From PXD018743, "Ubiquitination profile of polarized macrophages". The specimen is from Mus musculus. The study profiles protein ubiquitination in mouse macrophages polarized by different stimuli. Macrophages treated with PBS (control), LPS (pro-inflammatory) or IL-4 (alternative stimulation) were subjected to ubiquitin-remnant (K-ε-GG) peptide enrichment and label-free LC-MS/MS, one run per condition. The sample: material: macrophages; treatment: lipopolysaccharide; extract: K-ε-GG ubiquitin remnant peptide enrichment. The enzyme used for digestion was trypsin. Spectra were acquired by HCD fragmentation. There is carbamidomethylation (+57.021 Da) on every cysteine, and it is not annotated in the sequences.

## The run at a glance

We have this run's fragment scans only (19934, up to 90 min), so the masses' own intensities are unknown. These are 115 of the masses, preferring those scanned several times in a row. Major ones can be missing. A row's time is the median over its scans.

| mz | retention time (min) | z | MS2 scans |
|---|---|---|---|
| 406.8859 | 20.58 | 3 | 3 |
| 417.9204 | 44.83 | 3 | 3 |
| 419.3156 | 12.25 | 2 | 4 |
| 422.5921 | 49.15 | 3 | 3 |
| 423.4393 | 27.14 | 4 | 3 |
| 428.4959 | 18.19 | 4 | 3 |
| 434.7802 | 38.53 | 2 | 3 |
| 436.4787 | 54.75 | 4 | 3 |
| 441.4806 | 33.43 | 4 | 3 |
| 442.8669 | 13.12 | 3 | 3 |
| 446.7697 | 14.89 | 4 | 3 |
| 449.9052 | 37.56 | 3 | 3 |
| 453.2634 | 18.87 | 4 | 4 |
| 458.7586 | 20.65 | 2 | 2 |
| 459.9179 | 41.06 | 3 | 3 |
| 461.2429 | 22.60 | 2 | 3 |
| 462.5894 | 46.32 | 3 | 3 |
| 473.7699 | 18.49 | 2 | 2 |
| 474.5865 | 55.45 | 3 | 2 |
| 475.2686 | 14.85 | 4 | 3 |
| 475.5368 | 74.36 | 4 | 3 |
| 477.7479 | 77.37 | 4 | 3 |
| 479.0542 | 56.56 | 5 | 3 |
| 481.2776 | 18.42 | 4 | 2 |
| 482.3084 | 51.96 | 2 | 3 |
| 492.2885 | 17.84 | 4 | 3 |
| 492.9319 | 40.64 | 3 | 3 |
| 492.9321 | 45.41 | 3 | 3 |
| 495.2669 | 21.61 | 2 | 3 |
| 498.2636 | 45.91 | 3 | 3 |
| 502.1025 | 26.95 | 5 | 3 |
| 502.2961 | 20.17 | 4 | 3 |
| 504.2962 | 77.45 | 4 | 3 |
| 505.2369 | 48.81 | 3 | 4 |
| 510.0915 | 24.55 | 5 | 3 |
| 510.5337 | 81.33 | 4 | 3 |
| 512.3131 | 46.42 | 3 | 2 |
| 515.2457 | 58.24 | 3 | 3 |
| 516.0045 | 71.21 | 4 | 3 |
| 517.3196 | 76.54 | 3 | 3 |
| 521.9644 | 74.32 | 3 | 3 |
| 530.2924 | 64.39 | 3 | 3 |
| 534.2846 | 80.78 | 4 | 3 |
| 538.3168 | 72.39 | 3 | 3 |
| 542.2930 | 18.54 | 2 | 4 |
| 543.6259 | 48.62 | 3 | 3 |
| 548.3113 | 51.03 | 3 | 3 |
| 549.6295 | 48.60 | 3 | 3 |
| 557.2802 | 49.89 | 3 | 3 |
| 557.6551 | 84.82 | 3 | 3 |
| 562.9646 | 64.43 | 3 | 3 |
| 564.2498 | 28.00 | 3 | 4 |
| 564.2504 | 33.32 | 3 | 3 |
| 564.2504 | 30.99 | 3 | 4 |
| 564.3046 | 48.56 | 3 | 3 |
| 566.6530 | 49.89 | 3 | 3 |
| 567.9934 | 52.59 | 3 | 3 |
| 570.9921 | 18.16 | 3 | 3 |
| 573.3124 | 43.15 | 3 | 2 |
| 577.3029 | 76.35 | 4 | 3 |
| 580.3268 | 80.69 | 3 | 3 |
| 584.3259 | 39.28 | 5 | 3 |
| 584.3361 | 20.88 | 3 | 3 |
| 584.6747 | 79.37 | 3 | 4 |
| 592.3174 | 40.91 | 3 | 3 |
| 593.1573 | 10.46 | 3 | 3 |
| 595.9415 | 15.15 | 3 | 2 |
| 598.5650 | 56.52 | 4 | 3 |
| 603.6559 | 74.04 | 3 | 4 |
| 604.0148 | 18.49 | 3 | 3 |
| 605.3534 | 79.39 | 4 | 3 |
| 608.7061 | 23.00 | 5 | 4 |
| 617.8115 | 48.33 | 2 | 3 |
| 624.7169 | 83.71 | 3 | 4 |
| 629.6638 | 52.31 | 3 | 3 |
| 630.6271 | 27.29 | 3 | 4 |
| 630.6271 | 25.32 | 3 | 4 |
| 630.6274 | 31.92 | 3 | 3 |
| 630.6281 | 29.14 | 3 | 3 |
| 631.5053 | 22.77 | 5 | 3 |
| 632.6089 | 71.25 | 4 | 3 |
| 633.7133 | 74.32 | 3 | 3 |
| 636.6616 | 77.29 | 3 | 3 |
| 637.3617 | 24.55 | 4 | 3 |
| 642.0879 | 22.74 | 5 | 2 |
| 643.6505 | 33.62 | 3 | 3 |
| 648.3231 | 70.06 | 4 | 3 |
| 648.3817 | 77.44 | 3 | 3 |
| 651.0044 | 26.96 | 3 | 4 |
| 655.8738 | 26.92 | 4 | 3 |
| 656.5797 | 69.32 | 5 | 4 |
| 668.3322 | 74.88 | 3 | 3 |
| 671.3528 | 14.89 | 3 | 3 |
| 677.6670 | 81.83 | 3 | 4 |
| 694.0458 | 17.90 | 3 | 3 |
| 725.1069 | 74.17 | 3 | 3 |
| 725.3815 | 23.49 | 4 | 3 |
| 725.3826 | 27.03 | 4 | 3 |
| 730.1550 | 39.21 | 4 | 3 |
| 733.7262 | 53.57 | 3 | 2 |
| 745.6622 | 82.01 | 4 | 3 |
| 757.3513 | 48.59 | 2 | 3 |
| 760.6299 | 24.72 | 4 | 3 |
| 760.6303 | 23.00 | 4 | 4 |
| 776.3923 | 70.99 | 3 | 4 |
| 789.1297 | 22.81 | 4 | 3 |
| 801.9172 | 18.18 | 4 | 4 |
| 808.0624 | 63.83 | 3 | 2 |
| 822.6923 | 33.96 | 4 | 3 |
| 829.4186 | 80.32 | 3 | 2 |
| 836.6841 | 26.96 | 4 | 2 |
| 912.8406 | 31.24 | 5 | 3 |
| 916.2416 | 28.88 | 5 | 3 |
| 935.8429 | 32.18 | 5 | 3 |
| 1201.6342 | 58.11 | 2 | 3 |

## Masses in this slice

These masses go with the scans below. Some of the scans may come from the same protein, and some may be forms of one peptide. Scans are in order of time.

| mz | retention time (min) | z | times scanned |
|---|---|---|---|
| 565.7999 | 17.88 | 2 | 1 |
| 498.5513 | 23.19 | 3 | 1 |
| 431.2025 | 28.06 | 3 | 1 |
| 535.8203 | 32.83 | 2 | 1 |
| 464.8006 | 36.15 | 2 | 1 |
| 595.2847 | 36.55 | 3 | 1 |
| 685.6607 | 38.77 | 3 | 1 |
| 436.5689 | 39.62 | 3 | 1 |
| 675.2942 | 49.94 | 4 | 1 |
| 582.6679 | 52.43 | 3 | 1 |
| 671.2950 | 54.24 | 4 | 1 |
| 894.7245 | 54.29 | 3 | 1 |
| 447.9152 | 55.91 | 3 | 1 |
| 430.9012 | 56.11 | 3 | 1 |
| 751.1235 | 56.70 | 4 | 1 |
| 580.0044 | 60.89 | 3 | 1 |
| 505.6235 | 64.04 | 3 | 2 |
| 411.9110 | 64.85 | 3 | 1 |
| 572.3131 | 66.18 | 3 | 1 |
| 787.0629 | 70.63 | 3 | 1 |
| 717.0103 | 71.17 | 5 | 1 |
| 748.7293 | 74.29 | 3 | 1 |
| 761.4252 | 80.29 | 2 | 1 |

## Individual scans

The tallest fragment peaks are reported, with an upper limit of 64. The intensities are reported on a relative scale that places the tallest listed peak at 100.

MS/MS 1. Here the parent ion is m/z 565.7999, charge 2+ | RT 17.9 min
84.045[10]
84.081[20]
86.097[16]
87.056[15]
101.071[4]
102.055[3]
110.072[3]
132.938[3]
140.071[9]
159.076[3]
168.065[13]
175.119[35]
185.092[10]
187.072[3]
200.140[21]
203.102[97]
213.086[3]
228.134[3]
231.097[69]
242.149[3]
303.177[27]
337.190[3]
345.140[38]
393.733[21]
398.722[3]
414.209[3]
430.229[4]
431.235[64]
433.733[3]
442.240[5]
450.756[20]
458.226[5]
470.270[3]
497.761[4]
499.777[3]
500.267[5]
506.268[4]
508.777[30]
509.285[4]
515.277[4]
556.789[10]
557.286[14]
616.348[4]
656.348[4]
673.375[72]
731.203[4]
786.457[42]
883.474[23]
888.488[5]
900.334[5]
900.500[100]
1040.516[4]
Top candidate: TENLK[GG]QQR - firm, 99%
Marked peaks: 84.05 is imm(E-H2O), 86.10 is imm(L/I), 87.06 is imm(N), 101.07 is imm(Q), 102.06 is imm(E), 175.12 is y1, 200.14 is internal NL-CO, 203.10 is a2, 213.09 is b2-H2O, 228.13 is internal NL, 231.10 is b2, 303.18 is y2, 337.19 is y4(2+), 345.14 is b3, 393.73 is y5(2+), 414.21 is y3-NH3, 430.23 is a4, 431.24 is y3, 442.24 is y6-NH3(2+), 450.76 is y6(2+), 458.23 is b4, 470.27 is internal NLK[GG], 506.27 is y7-H2O(2+), 515.28 is y7(2+), 556.79 is p-H2O(2+), 557.29 is p-NH3(2+), 656.35 is y4-NH3, 673.38 is y4, 786.46 is y5, 883.47 is y6-NH3, 900.50 is y6

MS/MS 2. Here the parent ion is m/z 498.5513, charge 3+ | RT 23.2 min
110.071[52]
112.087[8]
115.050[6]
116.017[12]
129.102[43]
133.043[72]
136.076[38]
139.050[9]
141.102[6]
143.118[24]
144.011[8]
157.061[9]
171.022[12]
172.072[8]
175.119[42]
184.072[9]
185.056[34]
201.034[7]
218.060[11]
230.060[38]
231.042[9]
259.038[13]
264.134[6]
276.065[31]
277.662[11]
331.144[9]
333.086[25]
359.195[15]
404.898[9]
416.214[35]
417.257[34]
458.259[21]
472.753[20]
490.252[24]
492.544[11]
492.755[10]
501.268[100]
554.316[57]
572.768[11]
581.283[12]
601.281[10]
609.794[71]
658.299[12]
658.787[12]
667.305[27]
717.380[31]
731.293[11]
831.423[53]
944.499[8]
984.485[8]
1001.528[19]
Top candidate: CDGCGLNYHK[GG]R - firm, 99%
Marked peaks: 110.07 is imm(H), 112.09 is imm(R-NH3), 133.04 is a1, 136.08 is imm(Y), 175.12 is y1, 218.06 is internal GC, 276.07 is b2, 277.66 is y3(2+), 331.14 is internal CGL, 333.09 is b3, 359.20 is y4(2+), 416.21 is y5(2+), 417.26 is y2, 472.75 is y6(2+), 492.54 is p-H2O(3+), 492.76 is y7-NH3(2+), 501.27 is y7(2+), 554.32 is y3, 572.77 is y8-NH3(2+), 581.28 is y8(2+), 601.28 is y9-NH3(2+), 609.79 is y9(2+), 658.30 is y10-H2O(2+), 667.31 is y10(2+), 717.38 is y4, 831.42 is y5, 944.50 is y6, 1001.53 is y7

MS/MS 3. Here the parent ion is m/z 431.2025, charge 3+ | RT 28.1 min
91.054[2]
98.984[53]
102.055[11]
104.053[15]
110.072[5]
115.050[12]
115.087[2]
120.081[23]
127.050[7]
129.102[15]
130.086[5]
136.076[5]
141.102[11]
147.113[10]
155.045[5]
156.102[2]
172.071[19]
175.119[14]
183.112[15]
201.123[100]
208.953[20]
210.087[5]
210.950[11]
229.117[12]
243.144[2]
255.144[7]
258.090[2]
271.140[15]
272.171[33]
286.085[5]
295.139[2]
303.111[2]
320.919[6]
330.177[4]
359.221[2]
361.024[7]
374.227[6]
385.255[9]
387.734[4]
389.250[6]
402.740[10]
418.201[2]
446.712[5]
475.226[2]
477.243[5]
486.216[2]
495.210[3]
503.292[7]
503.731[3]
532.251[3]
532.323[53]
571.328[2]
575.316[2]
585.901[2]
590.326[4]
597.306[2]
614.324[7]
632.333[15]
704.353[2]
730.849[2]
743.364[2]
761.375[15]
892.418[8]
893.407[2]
Top candidate: DLGNMEENK[GG]K - firm, 99%
Marked peaks: 102.06 is imm(E), 104.05 is imm(M), 129.10 is y1-H2O, 130.09 is y1-NH3, 147.11 is y1, 201.12 is a2, 229.12 is b2, 303.11 is internal GNM, 389.25 is y2, 446.71 is y6(2+), 503.29 is y3, 503.73 is y7(2+), 532.25 is y8(2+), 614.32 is y4-H2O, 632.33 is y4, 743.36 is y5-H2O, 761.38 is y5, 892.42 is y6

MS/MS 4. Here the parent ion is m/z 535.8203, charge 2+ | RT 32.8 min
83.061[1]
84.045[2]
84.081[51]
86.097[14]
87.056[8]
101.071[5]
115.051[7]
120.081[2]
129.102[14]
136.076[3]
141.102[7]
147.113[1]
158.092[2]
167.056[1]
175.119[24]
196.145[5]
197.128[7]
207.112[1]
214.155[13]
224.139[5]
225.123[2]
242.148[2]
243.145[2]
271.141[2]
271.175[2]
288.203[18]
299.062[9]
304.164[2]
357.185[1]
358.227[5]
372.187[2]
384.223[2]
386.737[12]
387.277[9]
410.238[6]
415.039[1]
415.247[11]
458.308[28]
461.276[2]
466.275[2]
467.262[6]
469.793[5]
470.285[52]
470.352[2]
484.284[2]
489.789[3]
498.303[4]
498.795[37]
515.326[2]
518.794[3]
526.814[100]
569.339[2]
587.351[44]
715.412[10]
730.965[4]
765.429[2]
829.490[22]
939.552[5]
Top candidate: QLK[GG]EAVLR - good, 95%
Marked peaks: 84.05 is imm(E-H2O), 86.10 is imm(L/I), 101.07 is a1, 158.09 is y1-NH3, 175.12 is y1, 214.16 is a2, 224.14 is b2-H2O, 225.12 is b2-NH3, 242.15 is b2, 271.18 is y2-NH3, 288.20 is y2, 372.19 is internal K[GG]E, 415.25 is y6(2+), 458.31 is y4, 466.28 is b3-H2O, 467.26 is b3-NH3, 484.28 is b3, 526.81 is p-H2O(2+), 569.34 is y5-H2O, 587.35 is y5, 765.43 is b6-H2O, 829.49 is y6

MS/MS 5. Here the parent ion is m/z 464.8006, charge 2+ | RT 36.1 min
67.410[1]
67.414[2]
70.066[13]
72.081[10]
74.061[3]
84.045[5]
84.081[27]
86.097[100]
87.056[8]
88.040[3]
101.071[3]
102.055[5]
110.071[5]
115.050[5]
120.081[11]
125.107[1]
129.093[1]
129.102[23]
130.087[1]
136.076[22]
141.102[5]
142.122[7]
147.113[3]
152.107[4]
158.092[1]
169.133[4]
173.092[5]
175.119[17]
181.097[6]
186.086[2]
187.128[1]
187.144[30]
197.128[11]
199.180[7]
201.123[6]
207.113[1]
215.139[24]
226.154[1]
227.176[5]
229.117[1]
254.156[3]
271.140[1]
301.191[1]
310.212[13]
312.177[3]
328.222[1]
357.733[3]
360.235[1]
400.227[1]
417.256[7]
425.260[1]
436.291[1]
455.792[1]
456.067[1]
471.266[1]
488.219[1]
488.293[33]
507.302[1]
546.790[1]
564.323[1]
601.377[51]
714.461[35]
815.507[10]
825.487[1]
Top candidate: LTILAK[GG]R - good, 95%
Marked peaks: 74.06 is imm(T), 86.10 is imm(L/I), 158.09 is y1-NH3, 175.12 is y1, 187.14 is a2, 197.13 is b2-H2O, 199.18 is internal IL-CO, 215.14 is b2, 227.18 is internal IL, 301.19 is y4(2+), 310.21 is b3-H2O, 328.22 is b3, 357.73 is y5(2+), 400.23 is y2-NH3, 417.26 is y2, 455.79 is p-H2O(2+), 471.27 is y3-NH3, 488.29 is y3, 601.38 is y4, 714.46 is y5, 815.51 is y6

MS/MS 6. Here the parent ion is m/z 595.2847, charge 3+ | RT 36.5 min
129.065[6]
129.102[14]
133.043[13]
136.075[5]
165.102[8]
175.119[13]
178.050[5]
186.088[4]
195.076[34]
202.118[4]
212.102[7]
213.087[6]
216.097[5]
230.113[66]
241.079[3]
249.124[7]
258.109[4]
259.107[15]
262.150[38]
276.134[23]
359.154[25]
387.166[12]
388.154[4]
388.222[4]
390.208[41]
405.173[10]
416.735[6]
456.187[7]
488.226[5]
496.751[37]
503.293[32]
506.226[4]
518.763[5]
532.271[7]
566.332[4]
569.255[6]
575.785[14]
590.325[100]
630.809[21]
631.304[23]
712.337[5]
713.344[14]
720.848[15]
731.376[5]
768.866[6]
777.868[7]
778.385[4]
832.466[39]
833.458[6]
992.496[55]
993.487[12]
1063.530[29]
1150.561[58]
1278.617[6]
Top candidate: TQEFQSACK[GG]SLQSR - firm, 99%
Marked peaks: 133.04 is imm(C(cam)), 175.12 is y1, 202.12 is a2, 212.10 is b2-H2O, 213.09 is b2-NH3, 216.10 is internal QS, 230.11 is b2, 258.11 is internal QE, 262.15 is y2, 276.13 is internal FQ, 359.15 is b3, 390.21 is y3, 416.74 is y6(2+), 496.75 is y7(2+), 503.29 is y4, 506.23 is b4, 532.27 is y8(2+), 575.79 is y9(2+), 590.33 is y5, 630.81 is y10-H2O(2+), 631.30 is y10-NH3(2+), 713.34 is y11(2+), 768.87 is y12-H2O(2+), 777.87 is y12(2+), 832.47 is y6, 992.50 is y7, 1063.53 is y8, 1150.56 is y9, 1278.62 is y10

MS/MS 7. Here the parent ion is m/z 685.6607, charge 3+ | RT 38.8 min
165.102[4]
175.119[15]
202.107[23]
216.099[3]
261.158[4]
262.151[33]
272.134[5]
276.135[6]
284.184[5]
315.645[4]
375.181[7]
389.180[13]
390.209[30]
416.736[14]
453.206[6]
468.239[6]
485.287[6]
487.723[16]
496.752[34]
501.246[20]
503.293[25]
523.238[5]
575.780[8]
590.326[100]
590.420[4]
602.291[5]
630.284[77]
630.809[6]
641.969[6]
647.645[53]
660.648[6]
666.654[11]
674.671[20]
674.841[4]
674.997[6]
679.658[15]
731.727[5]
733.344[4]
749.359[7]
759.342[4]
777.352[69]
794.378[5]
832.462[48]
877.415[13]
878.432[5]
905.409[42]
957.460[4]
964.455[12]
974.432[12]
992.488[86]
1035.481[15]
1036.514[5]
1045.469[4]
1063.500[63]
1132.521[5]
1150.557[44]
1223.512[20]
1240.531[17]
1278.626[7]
Against scan 6, this peptide measures about 271.13 Da heavier. Recurring here: that scan's y5, y6, y6(2+), y7, y7(2+), y9, y9(2+) and y10. Moved by the same mass: that scan's b2 to 501.25 (b4 here), b3 to 630.28 (b5 here), b4 to 777.35 (b6 here).
Top candidate: DRTQEFQSACK[GG]SLQSR - firm, 99%
Marked peaks: 175.12 is y1, 216.10 is internal QS, 262.15 is y2, 272.13 is b2, 276.14 is internal FQ, 315.65 is b5(2+), 389.18 is b6(2+), 390.21 is y3, 416.74 is y6(2+), 453.21 is b7(2+), 485.29 is y4-H2O, 487.72 is b8-H2O(2+), 496.75 is y7(2+), 501.25 is b4, 503.29 is y4, 523.24 is b9-H2O(2+), 575.78 is y9(2+), 590.33 is y5, 602.29 is a5, 630.28 is b5, 630.81 is y10-H2O(2+), 679.66 is p-H2O(3+), 749.36 is a6, 759.34 is b6-H2O, 777.35 is b6, 832.46 is y6, 877.42 is a7, 905.41 is b7, 974.43 is b8-H2O, 992.49 is y7, 1045.47 is b9-H2O, 1150.56 is y9, 1223.51 is b10, 1278.63 is y10

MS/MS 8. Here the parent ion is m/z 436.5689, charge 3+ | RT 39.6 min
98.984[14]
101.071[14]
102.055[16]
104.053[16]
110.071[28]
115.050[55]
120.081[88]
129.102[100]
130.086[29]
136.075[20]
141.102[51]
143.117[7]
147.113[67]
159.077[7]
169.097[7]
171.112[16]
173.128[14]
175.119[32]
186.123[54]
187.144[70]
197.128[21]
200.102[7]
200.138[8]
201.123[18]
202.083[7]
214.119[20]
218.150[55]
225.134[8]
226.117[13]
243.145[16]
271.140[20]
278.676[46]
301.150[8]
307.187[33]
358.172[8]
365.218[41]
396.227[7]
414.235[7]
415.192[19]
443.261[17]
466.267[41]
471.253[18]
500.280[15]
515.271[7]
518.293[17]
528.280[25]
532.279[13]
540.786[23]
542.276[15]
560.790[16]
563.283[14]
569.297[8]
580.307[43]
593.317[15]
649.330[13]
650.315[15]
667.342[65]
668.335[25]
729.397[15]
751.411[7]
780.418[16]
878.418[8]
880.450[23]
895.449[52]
Top candidate: IGK[GG]DLSNTFAK - firm, 99%
Marked peaks: 120.08 is imm(F), 129.10 is y1-H2O, 130.09 is y1-NH3, 143.12 is a2, 147.11 is y1, 171.11 is b2, 200.14 is y2-H2O, 201.12 is y2-NH3, 202.08 is internal SN, 218.15 is y2, 358.17 is internal K[GG]D, 365.22 is y3, 396.23 is b3-NH3, 415.19 is internal GK[GG]D, 466.27 is y4, 471.25 is internal K[GG]DL, 500.28 is a4, 528.28 is b4, 560.79 is y9-NH3(2+), 563.28 is y5-NH3, 569.30 is y9(2+), 580.31 is y5, 649.33 is y6-H2O, 650.32 is y6-NH3, 667.34 is y6, 780.42 is y7, 878.42 is y8-NH3, 895.45 is y8

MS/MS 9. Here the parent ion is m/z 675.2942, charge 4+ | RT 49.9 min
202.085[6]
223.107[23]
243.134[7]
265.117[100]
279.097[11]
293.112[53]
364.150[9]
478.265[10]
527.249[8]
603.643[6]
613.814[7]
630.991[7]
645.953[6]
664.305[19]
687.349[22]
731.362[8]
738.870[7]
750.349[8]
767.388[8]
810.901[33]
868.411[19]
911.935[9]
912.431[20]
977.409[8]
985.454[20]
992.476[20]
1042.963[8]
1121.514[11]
Top candidate: YEASYDM[Oxidation]SDSGK[GG]LESLQHHEEL - firm, 99%
Marked peaks: 243.13 is y2-H2O, 265.12 is a2, 279.10 is internal YD, 293.11 is b2, 364.15 is b3, 527.25 is y4, 664.31 is y5, 738.87 is y11(2+), 767.39 is y12(2+), 810.90 is y13(2+), 868.41 is y14(2+), 911.94 is y15(2+), 912.43 is y15(2+) iso1, 985.45 is y16(2+), 992.48 is y8, 1042.96 is y17(2+), 1121.51 is y9

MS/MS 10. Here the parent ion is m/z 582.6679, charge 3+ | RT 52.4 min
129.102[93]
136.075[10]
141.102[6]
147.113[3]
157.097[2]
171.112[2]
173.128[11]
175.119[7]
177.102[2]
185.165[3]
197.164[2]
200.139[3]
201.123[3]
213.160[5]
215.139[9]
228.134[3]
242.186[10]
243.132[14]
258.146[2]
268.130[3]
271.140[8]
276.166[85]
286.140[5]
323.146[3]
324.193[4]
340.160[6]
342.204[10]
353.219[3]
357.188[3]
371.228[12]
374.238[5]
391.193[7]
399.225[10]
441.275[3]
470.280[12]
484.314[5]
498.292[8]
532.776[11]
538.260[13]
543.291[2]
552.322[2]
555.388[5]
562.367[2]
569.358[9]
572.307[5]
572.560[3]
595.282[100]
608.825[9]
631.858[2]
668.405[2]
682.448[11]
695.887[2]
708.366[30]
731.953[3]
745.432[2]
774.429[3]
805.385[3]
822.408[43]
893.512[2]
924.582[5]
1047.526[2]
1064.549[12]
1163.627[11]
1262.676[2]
Top candidate: IKELVVK[GG]NLGFDTR - firm, 99%
Marked peaks: 171.11 is internal LG, 175.12 is y1, 185.17 is internal LV-CO, 200.14 is internal NL-CO, 213.16 is internal LV, 215.14 is internal EL-CO, 228.13 is internal NL, 242.19 is b2, 243.13 is internal EL, 258.15 is internal KE, 276.17 is y2, 324.19 is internal ELV-H2O, 342.20 is internal ELV, 353.22 is b3-H2O, 357.19 is internal K[GG]N, 371.23 is b3, 391.19 is y3, 484.31 is b4, 532.78 is y8(2+), 538.26 is y4, 595.28 is y5, 682.45 is b6, 708.37 is y6, 805.39 is y7-NH3, 822.41 is y7, 924.58 is b7, 1047.53 is y8-NH3, 1064.55 is y8, 1262.68 is y10

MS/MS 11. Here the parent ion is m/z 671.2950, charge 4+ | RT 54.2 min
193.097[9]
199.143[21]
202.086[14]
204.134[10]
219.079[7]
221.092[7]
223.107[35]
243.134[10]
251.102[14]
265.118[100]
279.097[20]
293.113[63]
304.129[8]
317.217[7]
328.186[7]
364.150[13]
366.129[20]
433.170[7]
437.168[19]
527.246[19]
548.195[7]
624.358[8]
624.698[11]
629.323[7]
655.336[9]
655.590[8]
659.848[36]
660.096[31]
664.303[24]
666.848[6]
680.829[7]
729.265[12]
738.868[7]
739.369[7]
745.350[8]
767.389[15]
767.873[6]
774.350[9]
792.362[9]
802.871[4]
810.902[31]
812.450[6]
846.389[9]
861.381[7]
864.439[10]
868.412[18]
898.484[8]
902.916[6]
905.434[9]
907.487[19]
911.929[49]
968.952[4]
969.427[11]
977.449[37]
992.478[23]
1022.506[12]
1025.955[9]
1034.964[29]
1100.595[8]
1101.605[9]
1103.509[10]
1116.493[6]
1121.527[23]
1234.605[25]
Relative to scan 9, this peptide measures about 16.00 Da lighter. Recurring here: that scan's y5, y8, y9, y11(2+), y12(2+), y13(2+), y14(2+) and y15(2+). Shifted by that mass, divided by the ion's charge: scan 9's y16(2+) to 977.45, y17(2+) to 1034.96.
Top candidate: YEASYDMSDSGK[GG]LESLQHHEEL - firm, 99%
Marked peaks: 219.08 is internal MS, 223.11 is internal SY-CO, 243.13 is y2-H2O, 251.10 is internal SY, 265.12 is a2, 279.10 is internal YD, 293.11 is b2, 364.15 is b3, 366.13 is internal SYD, 433.17 is b4-H2O, 437.17 is internal ASYD, 527.25 is y4, 664.30 is y5, 729.27 is b6, 738.87 is y11(2+), 739.37 is y11(2+) iso1, 767.39 is y12(2+), 774.35 is y6-H2O, 792.36 is y6, 810.90 is y13(2+), 868.41 is y14(2+), 902.92 is y15-H2O(2+), 911.93 is y15(2+), 977.45 is y16(2+), 992.48 is y8, 1025.96 is y17-H2O(2+), 1034.96 is y17(2+), 1103.51 is y9-H2O, 1116.49 is y18(2+), 1121.53 is y9, 1234.61 is y10

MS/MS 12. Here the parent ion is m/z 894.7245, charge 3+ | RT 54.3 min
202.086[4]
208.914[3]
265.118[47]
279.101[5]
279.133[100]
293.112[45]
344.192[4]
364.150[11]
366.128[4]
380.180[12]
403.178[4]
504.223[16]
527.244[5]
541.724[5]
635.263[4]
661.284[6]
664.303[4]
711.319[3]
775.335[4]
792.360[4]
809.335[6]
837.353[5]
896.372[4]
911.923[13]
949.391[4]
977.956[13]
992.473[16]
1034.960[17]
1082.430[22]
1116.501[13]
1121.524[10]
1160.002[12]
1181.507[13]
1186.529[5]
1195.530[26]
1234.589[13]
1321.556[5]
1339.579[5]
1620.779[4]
The same neutral mass as scan 11, in a different charge state and at about the same time. The peaks in common include scan 11's y5, y6, y8, y9, y10, y15(2+), y17(2+) and y18(2+).
Top candidate: YEASYDMSDSGK[GG]LESLQHHEEL - firm, 99%
Marked peaks: 265.12 is a2, 293.11 is b2, 364.15 is b3, 366.13 is internal SYD, 527.24 is y4, 664.30 is y5, 775.34 is y6-NH3, 792.36 is y6, 911.92 is y15(2+), 992.47 is y8, 1034.96 is y17(2+), 1116.50 is y18(2+), 1121.52 is y9, 1160.00 is y19(2+), 1186.53 is y20-H2O(2+), 1195.53 is y20(2+), 1234.59 is y10, 1620.78 is y13

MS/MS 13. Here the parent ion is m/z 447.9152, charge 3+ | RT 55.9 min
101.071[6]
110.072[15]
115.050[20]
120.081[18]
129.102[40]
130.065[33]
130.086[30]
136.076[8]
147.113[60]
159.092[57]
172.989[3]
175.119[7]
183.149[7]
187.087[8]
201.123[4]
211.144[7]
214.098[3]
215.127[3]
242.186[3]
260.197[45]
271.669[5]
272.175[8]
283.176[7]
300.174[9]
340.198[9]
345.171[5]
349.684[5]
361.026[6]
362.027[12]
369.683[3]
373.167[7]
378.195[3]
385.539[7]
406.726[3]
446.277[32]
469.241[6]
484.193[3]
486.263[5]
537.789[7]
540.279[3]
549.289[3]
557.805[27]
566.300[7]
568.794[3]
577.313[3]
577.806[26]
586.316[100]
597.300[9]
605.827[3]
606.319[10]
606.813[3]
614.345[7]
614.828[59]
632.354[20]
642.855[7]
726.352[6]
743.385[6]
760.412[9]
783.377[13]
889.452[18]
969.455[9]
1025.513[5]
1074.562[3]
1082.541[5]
Top candidate: IPK[GG]EQWWLK - firm, 99%
Marked peaks: 101.07 is imm(Q), 129.10 is y1-H2O, 130.09 is y1-NH3, 147.11 is y1, 159.09 is imm(W), 183.15 is a2, 211.14 is b2, 215.13 is y3-NH3(2+), 242.19 is y2-H2O, 260.20 is y2, 340.20 is internal PK[GG], 345.17 is internal WW-CO, 373.17 is internal WW, 446.28 is y3, 469.24 is internal PK[GG]E, 566.30 is y7(2+), 597.30 is internal PK[GG]EQ, 605.83 is y8-H2O(2+), 606.32 is y8-NH3(2+), 614.35 is y4-H2O, 614.83 is y8(2+), 632.35 is y4, 743.39 is y5-NH3, 760.41 is y5, 783.38 is internal PK[GG]EQW, 889.45 is y6, 969.46 is internal PK[GG]EQWW, 1082.54 is b7

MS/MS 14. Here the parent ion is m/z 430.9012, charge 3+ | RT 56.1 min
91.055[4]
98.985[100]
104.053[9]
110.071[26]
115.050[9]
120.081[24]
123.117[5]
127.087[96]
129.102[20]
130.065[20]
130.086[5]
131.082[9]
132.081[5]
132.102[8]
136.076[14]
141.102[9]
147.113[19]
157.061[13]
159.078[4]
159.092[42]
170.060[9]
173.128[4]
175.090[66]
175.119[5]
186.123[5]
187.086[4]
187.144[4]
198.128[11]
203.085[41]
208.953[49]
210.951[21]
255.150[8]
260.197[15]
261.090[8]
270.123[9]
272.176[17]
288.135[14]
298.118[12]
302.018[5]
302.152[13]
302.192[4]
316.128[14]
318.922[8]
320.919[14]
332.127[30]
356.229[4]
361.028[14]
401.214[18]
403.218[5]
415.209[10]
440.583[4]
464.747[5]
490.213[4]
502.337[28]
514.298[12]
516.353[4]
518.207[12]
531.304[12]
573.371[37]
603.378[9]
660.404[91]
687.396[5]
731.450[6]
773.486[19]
Top candidate: AMEWISAK[GG]LK - firm, 99%
Marked peaks: 104.05 is imm(M), 129.10 is y1-H2O, 130.09 is y1-NH3, 147.11 is y1, 159.09 is imm(W), 175.09 is a2, 203.09 is b2, 260.20 is y2, 332.13 is b3, 401.21 is internal SAK[GG], 490.21 is a4, 502.34 is y3, 514.30 is internal ISAK[GG], 518.21 is b4, 573.37 is y4, 660.40 is y5, 773.49 is y6

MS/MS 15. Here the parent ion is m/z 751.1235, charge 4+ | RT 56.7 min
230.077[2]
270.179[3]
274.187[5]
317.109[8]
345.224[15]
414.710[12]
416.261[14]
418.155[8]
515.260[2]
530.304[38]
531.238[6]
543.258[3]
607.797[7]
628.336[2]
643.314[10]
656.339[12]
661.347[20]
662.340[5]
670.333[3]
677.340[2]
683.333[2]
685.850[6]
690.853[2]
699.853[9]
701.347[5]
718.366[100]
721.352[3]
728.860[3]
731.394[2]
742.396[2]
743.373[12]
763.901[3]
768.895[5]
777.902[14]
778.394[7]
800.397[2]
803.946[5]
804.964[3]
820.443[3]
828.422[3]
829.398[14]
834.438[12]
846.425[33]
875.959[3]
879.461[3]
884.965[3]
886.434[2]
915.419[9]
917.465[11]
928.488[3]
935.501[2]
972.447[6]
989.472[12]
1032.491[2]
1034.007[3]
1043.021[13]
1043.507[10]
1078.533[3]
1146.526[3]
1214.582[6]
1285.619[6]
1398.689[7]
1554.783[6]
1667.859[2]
Top candidate: YLEHLSGDGK[GG]AIGVLTSGGDAQGMNAAVR - firm, 99%
Marked peaks: 230.08 is internal GDG, 270.18 is internal IGV, 274.19 is y2, 317.11 is internal SGDG, 345.22 is y3, 416.26 is y4, 515.26 is a4, 530.30 is y5, 543.26 is b4, 607.80 is b10(2+), 643.31 is b11(2+), 656.34 is b5, 661.35 is y6, 690.85 is b12-H2O(2+), 699.85 is b12(2+), 701.35 is y7-NH3, 718.37 is y7, 743.37 is b6, 768.90 is b14-H2O(2+), 777.90 is b14(2+), 800.40 is b7, 829.40 is y8-NH3, 834.44 is b15(2+), 846.43 is y8, 875.96 is b16-H2O(2+), 884.97 is b16(2+), 886.43 is b26(3+), 915.42 is b8, 917.47 is y9, 928.49 is b17(2+), 972.45 is b9, 1032.49 is y10, 1034.01 is b20-H2O(2+), 1043.02 is b20(2+), 1078.53 is b21(2+), 1146.53 is y12, 1214.58 is b10, 1285.62 is b11, 1398.69 is b12, 1554.78 is b14, 1667.86 is b15

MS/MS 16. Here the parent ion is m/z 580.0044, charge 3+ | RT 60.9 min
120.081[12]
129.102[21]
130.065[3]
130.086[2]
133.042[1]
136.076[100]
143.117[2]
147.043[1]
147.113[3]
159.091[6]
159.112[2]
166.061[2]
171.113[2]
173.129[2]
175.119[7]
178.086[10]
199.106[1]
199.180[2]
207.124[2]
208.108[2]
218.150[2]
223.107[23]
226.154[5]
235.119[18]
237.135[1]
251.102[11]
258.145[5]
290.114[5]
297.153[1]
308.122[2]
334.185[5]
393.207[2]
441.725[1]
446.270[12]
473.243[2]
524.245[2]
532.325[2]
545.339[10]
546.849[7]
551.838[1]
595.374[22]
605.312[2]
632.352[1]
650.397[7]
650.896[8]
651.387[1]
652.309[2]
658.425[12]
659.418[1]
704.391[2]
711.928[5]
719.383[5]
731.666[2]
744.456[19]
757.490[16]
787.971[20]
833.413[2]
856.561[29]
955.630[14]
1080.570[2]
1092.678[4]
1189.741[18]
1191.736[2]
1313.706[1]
Top candidate: YSGLQPHVVVLVATVR - firm, 99%
Marked peaks: 136.08 is imm(Y), 143.12 is internal GL-CO, 171.11 is internal GL, 175.12 is y1, 207.12 is internal PH-CO, 223.11 is a2, 235.12 is internal PH, 237.14 is internal HV, 251.10 is b2, 258.15 is internal SGL, 290.11 is b3-H2O, 308.12 is b3, 334.19 is internal PHV, 441.73 is b8(2+), 446.27 is y4, 532.33 is internal PHVVV, 545.34 is y5, 546.85 is y10(2+), 595.37 is y11(2+), 650.40 is y12-H2O(2+), 650.90 is y12-NH3(2+), 658.43 is y6, 744.46 is y14(2+), 757.49 is y7, 787.97 is y15(2+), 856.56 is y8, 955.63 is y9, 1080.57 is b10, 1092.68 is y10, 1189.74 is y11

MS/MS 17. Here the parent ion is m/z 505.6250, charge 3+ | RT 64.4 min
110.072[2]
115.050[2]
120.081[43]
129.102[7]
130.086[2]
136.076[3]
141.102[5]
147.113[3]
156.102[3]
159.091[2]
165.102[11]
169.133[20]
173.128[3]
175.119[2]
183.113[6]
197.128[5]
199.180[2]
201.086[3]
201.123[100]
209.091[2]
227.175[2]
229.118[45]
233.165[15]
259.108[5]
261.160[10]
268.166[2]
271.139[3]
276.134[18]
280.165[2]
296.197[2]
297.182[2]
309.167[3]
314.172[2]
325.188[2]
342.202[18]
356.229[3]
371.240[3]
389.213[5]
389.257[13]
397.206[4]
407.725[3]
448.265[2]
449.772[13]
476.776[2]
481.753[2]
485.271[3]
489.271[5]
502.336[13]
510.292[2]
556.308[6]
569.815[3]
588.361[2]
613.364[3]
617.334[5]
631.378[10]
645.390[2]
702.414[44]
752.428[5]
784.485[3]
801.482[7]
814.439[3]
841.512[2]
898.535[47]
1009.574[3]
Top candidate: DLLFQPVAELK[GG]K - firm, 99%
Marked peaks: 120.08 is imm(F), 129.10 is y1-H2O, 130.09 is y1-NH3, 147.11 is y1, 169.13 is internal PV-CO, 197.13 is internal PV, 199.18 is internal LL-CO, 201.09 is internal AE, 201.12 is a2, 227.18 is internal LL, 229.12 is b2, 233.17 is internal LF-CO, 261.16 is internal LF, 268.17 is internal PVA, 276.13 is internal FQ, 314.17 is internal AEL, 325.19 is internal QPV, 342.20 is b3, 356.23 is internal LK[GG], 371.24 is y2-H2O, 397.21 is internal PVAE, 449.77 is y7(2+), 485.27 is internal ELK[GG], 489.27 is b4, 502.34 is y3, 510.29 is internal PVAEL, 556.31 is internal AELK[GG], 613.36 is y4-H2O, 617.33 is b5, 631.38 is y4, 702.41 is y5, 752.43 is internal PVAELK[GG], 801.48 is y6, 898.54 is y7, 1009.57 is y8-NH3

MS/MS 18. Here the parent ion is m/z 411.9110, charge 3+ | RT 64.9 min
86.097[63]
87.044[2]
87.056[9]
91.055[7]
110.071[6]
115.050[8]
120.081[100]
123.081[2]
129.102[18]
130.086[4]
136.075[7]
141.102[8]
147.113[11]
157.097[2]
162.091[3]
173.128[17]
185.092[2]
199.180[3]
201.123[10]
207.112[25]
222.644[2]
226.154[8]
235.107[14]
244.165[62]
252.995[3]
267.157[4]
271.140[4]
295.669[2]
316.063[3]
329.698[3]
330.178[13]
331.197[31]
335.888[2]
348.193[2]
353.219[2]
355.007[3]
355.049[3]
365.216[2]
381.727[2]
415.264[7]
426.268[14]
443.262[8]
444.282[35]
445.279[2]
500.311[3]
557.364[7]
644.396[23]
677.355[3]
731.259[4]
Top candidate: FSLK[GG]SILSPK - firm, 99%
Marked peaks: 86.10 is imm(L/I), 120.08 is imm(F), 129.10 is y1-H2O, 130.09 is y1-NH3, 147.11 is y1, 157.10 is y3-H2O(2+), 173.13 is internal SL-CO, 185.09 is internal SP, 201.12 is internal SL, 207.11 is a2, 222.64 is y4(2+), 226.15 is y2-H2O, 235.11 is b2, 244.17 is y2, 295.67 is b4(2+), 330.18 is b3-H2O, 331.20 is y3, 348.19 is b3, 426.27 is y4-H2O, 443.26 is b7-H2O(2+), 444.28 is y4, 500.31 is y8(2+), 557.36 is y5, 644.40 is y6, 677.36 is b5

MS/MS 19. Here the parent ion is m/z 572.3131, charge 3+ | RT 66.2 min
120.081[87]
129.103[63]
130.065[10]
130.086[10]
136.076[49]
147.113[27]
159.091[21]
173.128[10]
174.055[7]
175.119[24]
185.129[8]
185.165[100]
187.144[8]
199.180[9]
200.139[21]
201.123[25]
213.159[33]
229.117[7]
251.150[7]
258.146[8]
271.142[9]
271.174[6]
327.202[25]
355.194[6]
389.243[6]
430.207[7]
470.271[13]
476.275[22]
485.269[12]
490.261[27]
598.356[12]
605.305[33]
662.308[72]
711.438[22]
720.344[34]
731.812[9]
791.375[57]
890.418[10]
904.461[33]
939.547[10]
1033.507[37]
Top candidate: LVNLK[GG]ELADESLEK - firm, 99%
Marked peaks: 129.10 is y1-H2O, 130.09 is y1-NH3, 147.11 is y1, 173.13 is internal SL-CO, 185.13 is internal LA, 185.17 is a2, 201.12 is internal SL, 213.16 is b2, 258.15 is y2-H2O, 327.20 is b3, 389.24 is y3, 470.27 is internal NLK[GG], 476.28 is y4, 485.27 is internal LK[GG]E, 598.36 is internal LK[GG]EL, 605.31 is y5, 720.34 is y6, 791.38 is y7, 904.46 is y8, 1033.51 is y9

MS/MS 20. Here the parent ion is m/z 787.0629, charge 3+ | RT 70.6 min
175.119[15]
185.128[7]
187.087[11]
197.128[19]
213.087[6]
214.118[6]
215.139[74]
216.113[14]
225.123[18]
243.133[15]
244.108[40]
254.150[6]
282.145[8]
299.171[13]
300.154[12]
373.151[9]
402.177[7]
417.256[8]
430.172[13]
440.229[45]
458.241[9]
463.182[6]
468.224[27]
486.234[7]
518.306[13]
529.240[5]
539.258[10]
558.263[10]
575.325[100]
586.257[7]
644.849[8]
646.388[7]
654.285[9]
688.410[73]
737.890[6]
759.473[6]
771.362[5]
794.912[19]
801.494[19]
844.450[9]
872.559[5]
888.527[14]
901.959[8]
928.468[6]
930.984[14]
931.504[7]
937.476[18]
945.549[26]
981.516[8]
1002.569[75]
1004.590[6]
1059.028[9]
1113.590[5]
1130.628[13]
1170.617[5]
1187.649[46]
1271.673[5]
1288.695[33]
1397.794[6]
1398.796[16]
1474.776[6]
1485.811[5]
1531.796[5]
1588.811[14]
Top candidate: EIGWADVGGWTGQGGSILGTK[GG]R - firm, 99%
Marked peaks: 175.12 is y1, 214.12 is internal VGG, 215.14 is a2, 216.11 is internal GW-CO, 225.12 is b2-H2O, 243.13 is b2, 244.11 is internal GW, 282.15 is b3-H2O, 300.15 is b3, 373.15 is internal WAD, 402.18 is internal GGWT, 417.26 is y2, 430.17 is internal GWAD, 458.24 is a4, 468.22 is b4-H2O, 486.23 is b4, 518.31 is y3, 539.26 is b5-H2O, 575.33 is y4, 644.85 is y12(2+), 654.29 is b6-H2O, 688.41 is y5, 737.89 is y13(2+), 771.36 is b7, 794.91 is y15(2+), 801.49 is y6, 844.45 is y16(2+), 888.53 is y7, 901.96 is y17(2+), 928.47 is y18-H2O(2+), 937.48 is y18(2+), 945.55 is y8, 1002.57 is y9, 1059.03 is y20(2+), 1113.59 is y10-NH3, 1130.63 is y10, 1170.62 is y11-NH3, 1187.65 is y11, 1271.67 is y12-NH3, 1288.70 is y12, 1474.78 is y13, 1531.80 is y14, 1588.81 is y15

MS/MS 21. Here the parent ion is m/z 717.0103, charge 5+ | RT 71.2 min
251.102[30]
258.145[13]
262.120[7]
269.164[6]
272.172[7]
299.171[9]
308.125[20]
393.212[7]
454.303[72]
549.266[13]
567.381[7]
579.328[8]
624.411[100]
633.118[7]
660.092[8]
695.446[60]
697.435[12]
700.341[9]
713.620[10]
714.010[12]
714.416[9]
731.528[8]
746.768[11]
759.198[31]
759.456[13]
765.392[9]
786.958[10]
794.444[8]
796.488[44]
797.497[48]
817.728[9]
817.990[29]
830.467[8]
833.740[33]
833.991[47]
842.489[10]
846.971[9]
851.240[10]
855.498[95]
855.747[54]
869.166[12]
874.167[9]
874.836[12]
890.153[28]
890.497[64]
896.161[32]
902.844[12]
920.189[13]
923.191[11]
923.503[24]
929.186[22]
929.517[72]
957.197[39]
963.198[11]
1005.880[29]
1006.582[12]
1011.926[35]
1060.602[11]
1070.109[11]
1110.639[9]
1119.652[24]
Top candidate: YSGLQPHVVVLVATVRALKM[Oxidation]HGGGPTVTAGLPLPK with an M+1 precursor - tentative, 60%; or something unlisted - tentative, 40%
Marked peaks: 251.10 is b2, 258.15 is internal SGL, 299.17 is internal GLQ, 308.13 is b3, 454.30 is y4, 549.27 is b5, 567.38 is y5, 624.41 is y6, 695.45 is y7, 796.49 is y8, 797.50 is y8 iso1, 1110.64 is y33(3+)

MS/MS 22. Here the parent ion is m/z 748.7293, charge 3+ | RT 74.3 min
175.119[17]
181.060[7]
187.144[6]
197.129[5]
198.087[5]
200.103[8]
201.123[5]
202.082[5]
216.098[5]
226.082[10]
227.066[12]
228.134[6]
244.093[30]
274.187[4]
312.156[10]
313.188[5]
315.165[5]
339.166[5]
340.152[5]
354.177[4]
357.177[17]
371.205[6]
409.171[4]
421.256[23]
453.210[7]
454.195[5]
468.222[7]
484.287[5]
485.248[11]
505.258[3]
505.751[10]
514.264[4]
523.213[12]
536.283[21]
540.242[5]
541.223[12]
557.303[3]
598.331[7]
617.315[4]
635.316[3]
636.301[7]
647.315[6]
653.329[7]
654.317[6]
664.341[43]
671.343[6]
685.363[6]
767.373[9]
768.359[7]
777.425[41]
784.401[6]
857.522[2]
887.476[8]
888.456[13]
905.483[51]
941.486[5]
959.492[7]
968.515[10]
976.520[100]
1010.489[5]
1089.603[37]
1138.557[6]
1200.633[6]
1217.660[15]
Top candidate: QDINSLNK[GG]QIAQLQDFVR - firm, 99%
Marked peaks: 175.12 is y1, 200.10 is internal AQ, 201.12 is internal SL, 202.08 is internal NS, 216.10 is a2, 226.08 is b2-H2O, 227.07 is b2-NH3, 228.13 is internal IN, 244.09 is b2, 274.19 is y2, 313.19 is internal QIA, 315.17 is internal INS, 339.17 is b3-H2O, 340.15 is b3-NH3, 357.18 is b3, 371.21 is internal K[GG]Q, 421.26 is y3, 453.21 is b4-H2O, 454.20 is b4-NH3, 484.29 is internal K[GG]QI, 485.25 is internal NK[GG]Q, 505.26 is b8-H2O(2+), 505.75 is b8-NH3(2+), 514.26 is b8(2+), 536.28 is y4, 540.24 is b5-H2O, 541.22 is b5-NH3, 557.30 is internal SLNK[GG], 598.33 is internal LNK[GG]Q, 647.32 is y5-NH3, 653.33 is b6-H2O, 664.34 is y5, 767.37 is b7-H2O, 768.36 is b7-NH3, 777.43 is y6, 887.48 is y14(2+), 888.46 is y7-NH3, 905.48 is y7, 959.49 is y8-NH3, 976.52 is y8, 1010.49 is b8-NH3, 1089.60 is y9, 1138.56 is b9-NH3, 1200.63 is y10-NH3, 1217.66 is y10

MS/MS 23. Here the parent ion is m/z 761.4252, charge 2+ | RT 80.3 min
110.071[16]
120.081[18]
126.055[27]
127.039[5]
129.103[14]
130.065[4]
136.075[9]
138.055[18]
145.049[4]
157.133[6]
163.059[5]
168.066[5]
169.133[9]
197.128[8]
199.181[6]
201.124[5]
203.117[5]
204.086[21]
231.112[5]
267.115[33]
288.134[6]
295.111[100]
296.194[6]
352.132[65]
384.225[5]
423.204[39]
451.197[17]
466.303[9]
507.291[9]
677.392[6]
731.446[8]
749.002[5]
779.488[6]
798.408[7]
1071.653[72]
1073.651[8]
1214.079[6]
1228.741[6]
Top candidate: M[Oxidation]FGVPVVVAVNVFK - good, 90%
Marked peaks: 120.08 is imm(F), 129.10 is y1-H2O, 169.13 is internal VP-CO, 197.13 is internal VP, 231.11 is b2-CH4SO, 267.12 is a2, 288.13 is b3-CH4SO, 295.11 is b2, 296.19 is internal VPV, 352.13 is b3, 384.23 is internal VAVN, 423.20 is a4, 451.20 is b4, 466.30 is internal PVVVA, 507.29 is y4, 677.39 is y6, 1071.65 is y10

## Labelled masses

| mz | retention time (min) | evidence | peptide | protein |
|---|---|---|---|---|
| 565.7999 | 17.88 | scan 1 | TENLK[GG]QQR | Stx5 |
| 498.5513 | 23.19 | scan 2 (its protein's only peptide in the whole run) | CDGCGLNYHK[GG]R | Prkd2 (rests on one peptide) |
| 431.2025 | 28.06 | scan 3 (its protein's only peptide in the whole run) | DLGNMEENK[GG]K | Alcam (rests on one peptide) |
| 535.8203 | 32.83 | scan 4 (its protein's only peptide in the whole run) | QLK[GG]EAVLR | Il17ra (rests on one peptide) |
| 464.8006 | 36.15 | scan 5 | LTILAK[GG]R | Stx5 |
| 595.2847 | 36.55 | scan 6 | TQEFQSACK[GG]SLQSR | Stx5 |
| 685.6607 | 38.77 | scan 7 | DRTQEFQSACK[GG]SLQSR | Stx5 |
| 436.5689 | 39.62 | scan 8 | IGK[GG]DLSNTFAK | Stx5 |
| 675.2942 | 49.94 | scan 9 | YEASYDM[Oxidation]SDSGK[GG]LESLQHHEEL | Pfkp |
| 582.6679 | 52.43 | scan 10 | IKELVVK[GG]NLGFDTR | Pfkp |
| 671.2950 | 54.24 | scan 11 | YEASYDMSDSGK[GG]LESLQHHEEL | Pfkp |
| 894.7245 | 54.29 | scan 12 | YEASYDMSDSGK[GG]LESLQHHEEL | Pfkp |
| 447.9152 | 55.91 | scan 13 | IPK[GG]EQWWLK | Pfkp (or a close relative) |
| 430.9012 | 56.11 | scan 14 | AMEWISAK[GG]LK | Pfkp |
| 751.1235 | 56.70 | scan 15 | YLEHLSGDGK[GG]AIGVLTSGGDAQGMNAAVR | Pfkp |
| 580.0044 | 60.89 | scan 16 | YSGLQPHVVVLVATVR | Mthfd1 |
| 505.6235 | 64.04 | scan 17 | DLLFQPVAELK[GG]K | Pfkp |
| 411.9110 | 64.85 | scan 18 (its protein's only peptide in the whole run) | FSLK[GG]SILSPK | Slc7a1 (rests on one peptide) |
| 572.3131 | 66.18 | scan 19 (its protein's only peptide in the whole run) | LVNLK[GG]ELADESLEK | Acss2 (rests on one peptide) |
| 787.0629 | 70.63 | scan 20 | EIGWADVGGWTGQGGSILGTK[GG]R | Pfkp |
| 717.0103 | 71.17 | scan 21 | YSGLQPHVVVLVATVRALKM[Oxidation]HGGGPTVTAGLPLPK with an M+1 precursor (uncertain) | Mthfd1, if the peptide is right |
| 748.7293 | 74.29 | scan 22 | QDINSLNK[GG]QIAQLQDFVR | Stx5 |
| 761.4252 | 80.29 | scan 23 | M[Oxidation]FGVPVVVAVNVFK | Mthfd1 |

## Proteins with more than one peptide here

- Scans 1, 5, 6, 7, 8 and 22: 6 peptides of Syntaxin-5 (Stx5, Q8K1E0). These scans cover residues 59-74, 101-111, 115-121, 141-158 and 198-205 of its 355 residues.
- Scans 9, 10, 11, 12, 13, 14, 15, 17 and 20: 7 peptides of ATP-dependent 6-phosphofructokinase, platelet type (Pfkp, Q9WUA3). These scans cover residues 15-43, 287-300, 459-480, 692-701, 725-736, 744-752 and 763-784 of its 784 residues. 1 of the peptides could also come from a close relative.
- Scans 16 and 23: 2 peptides of C-1-tetrahydrofolate synthase, cytoplasmic (Mthfd1, Q922D8). These scans cover residues 687-702 and 747-760 of its 935 residues. Scan 21 may belong here too.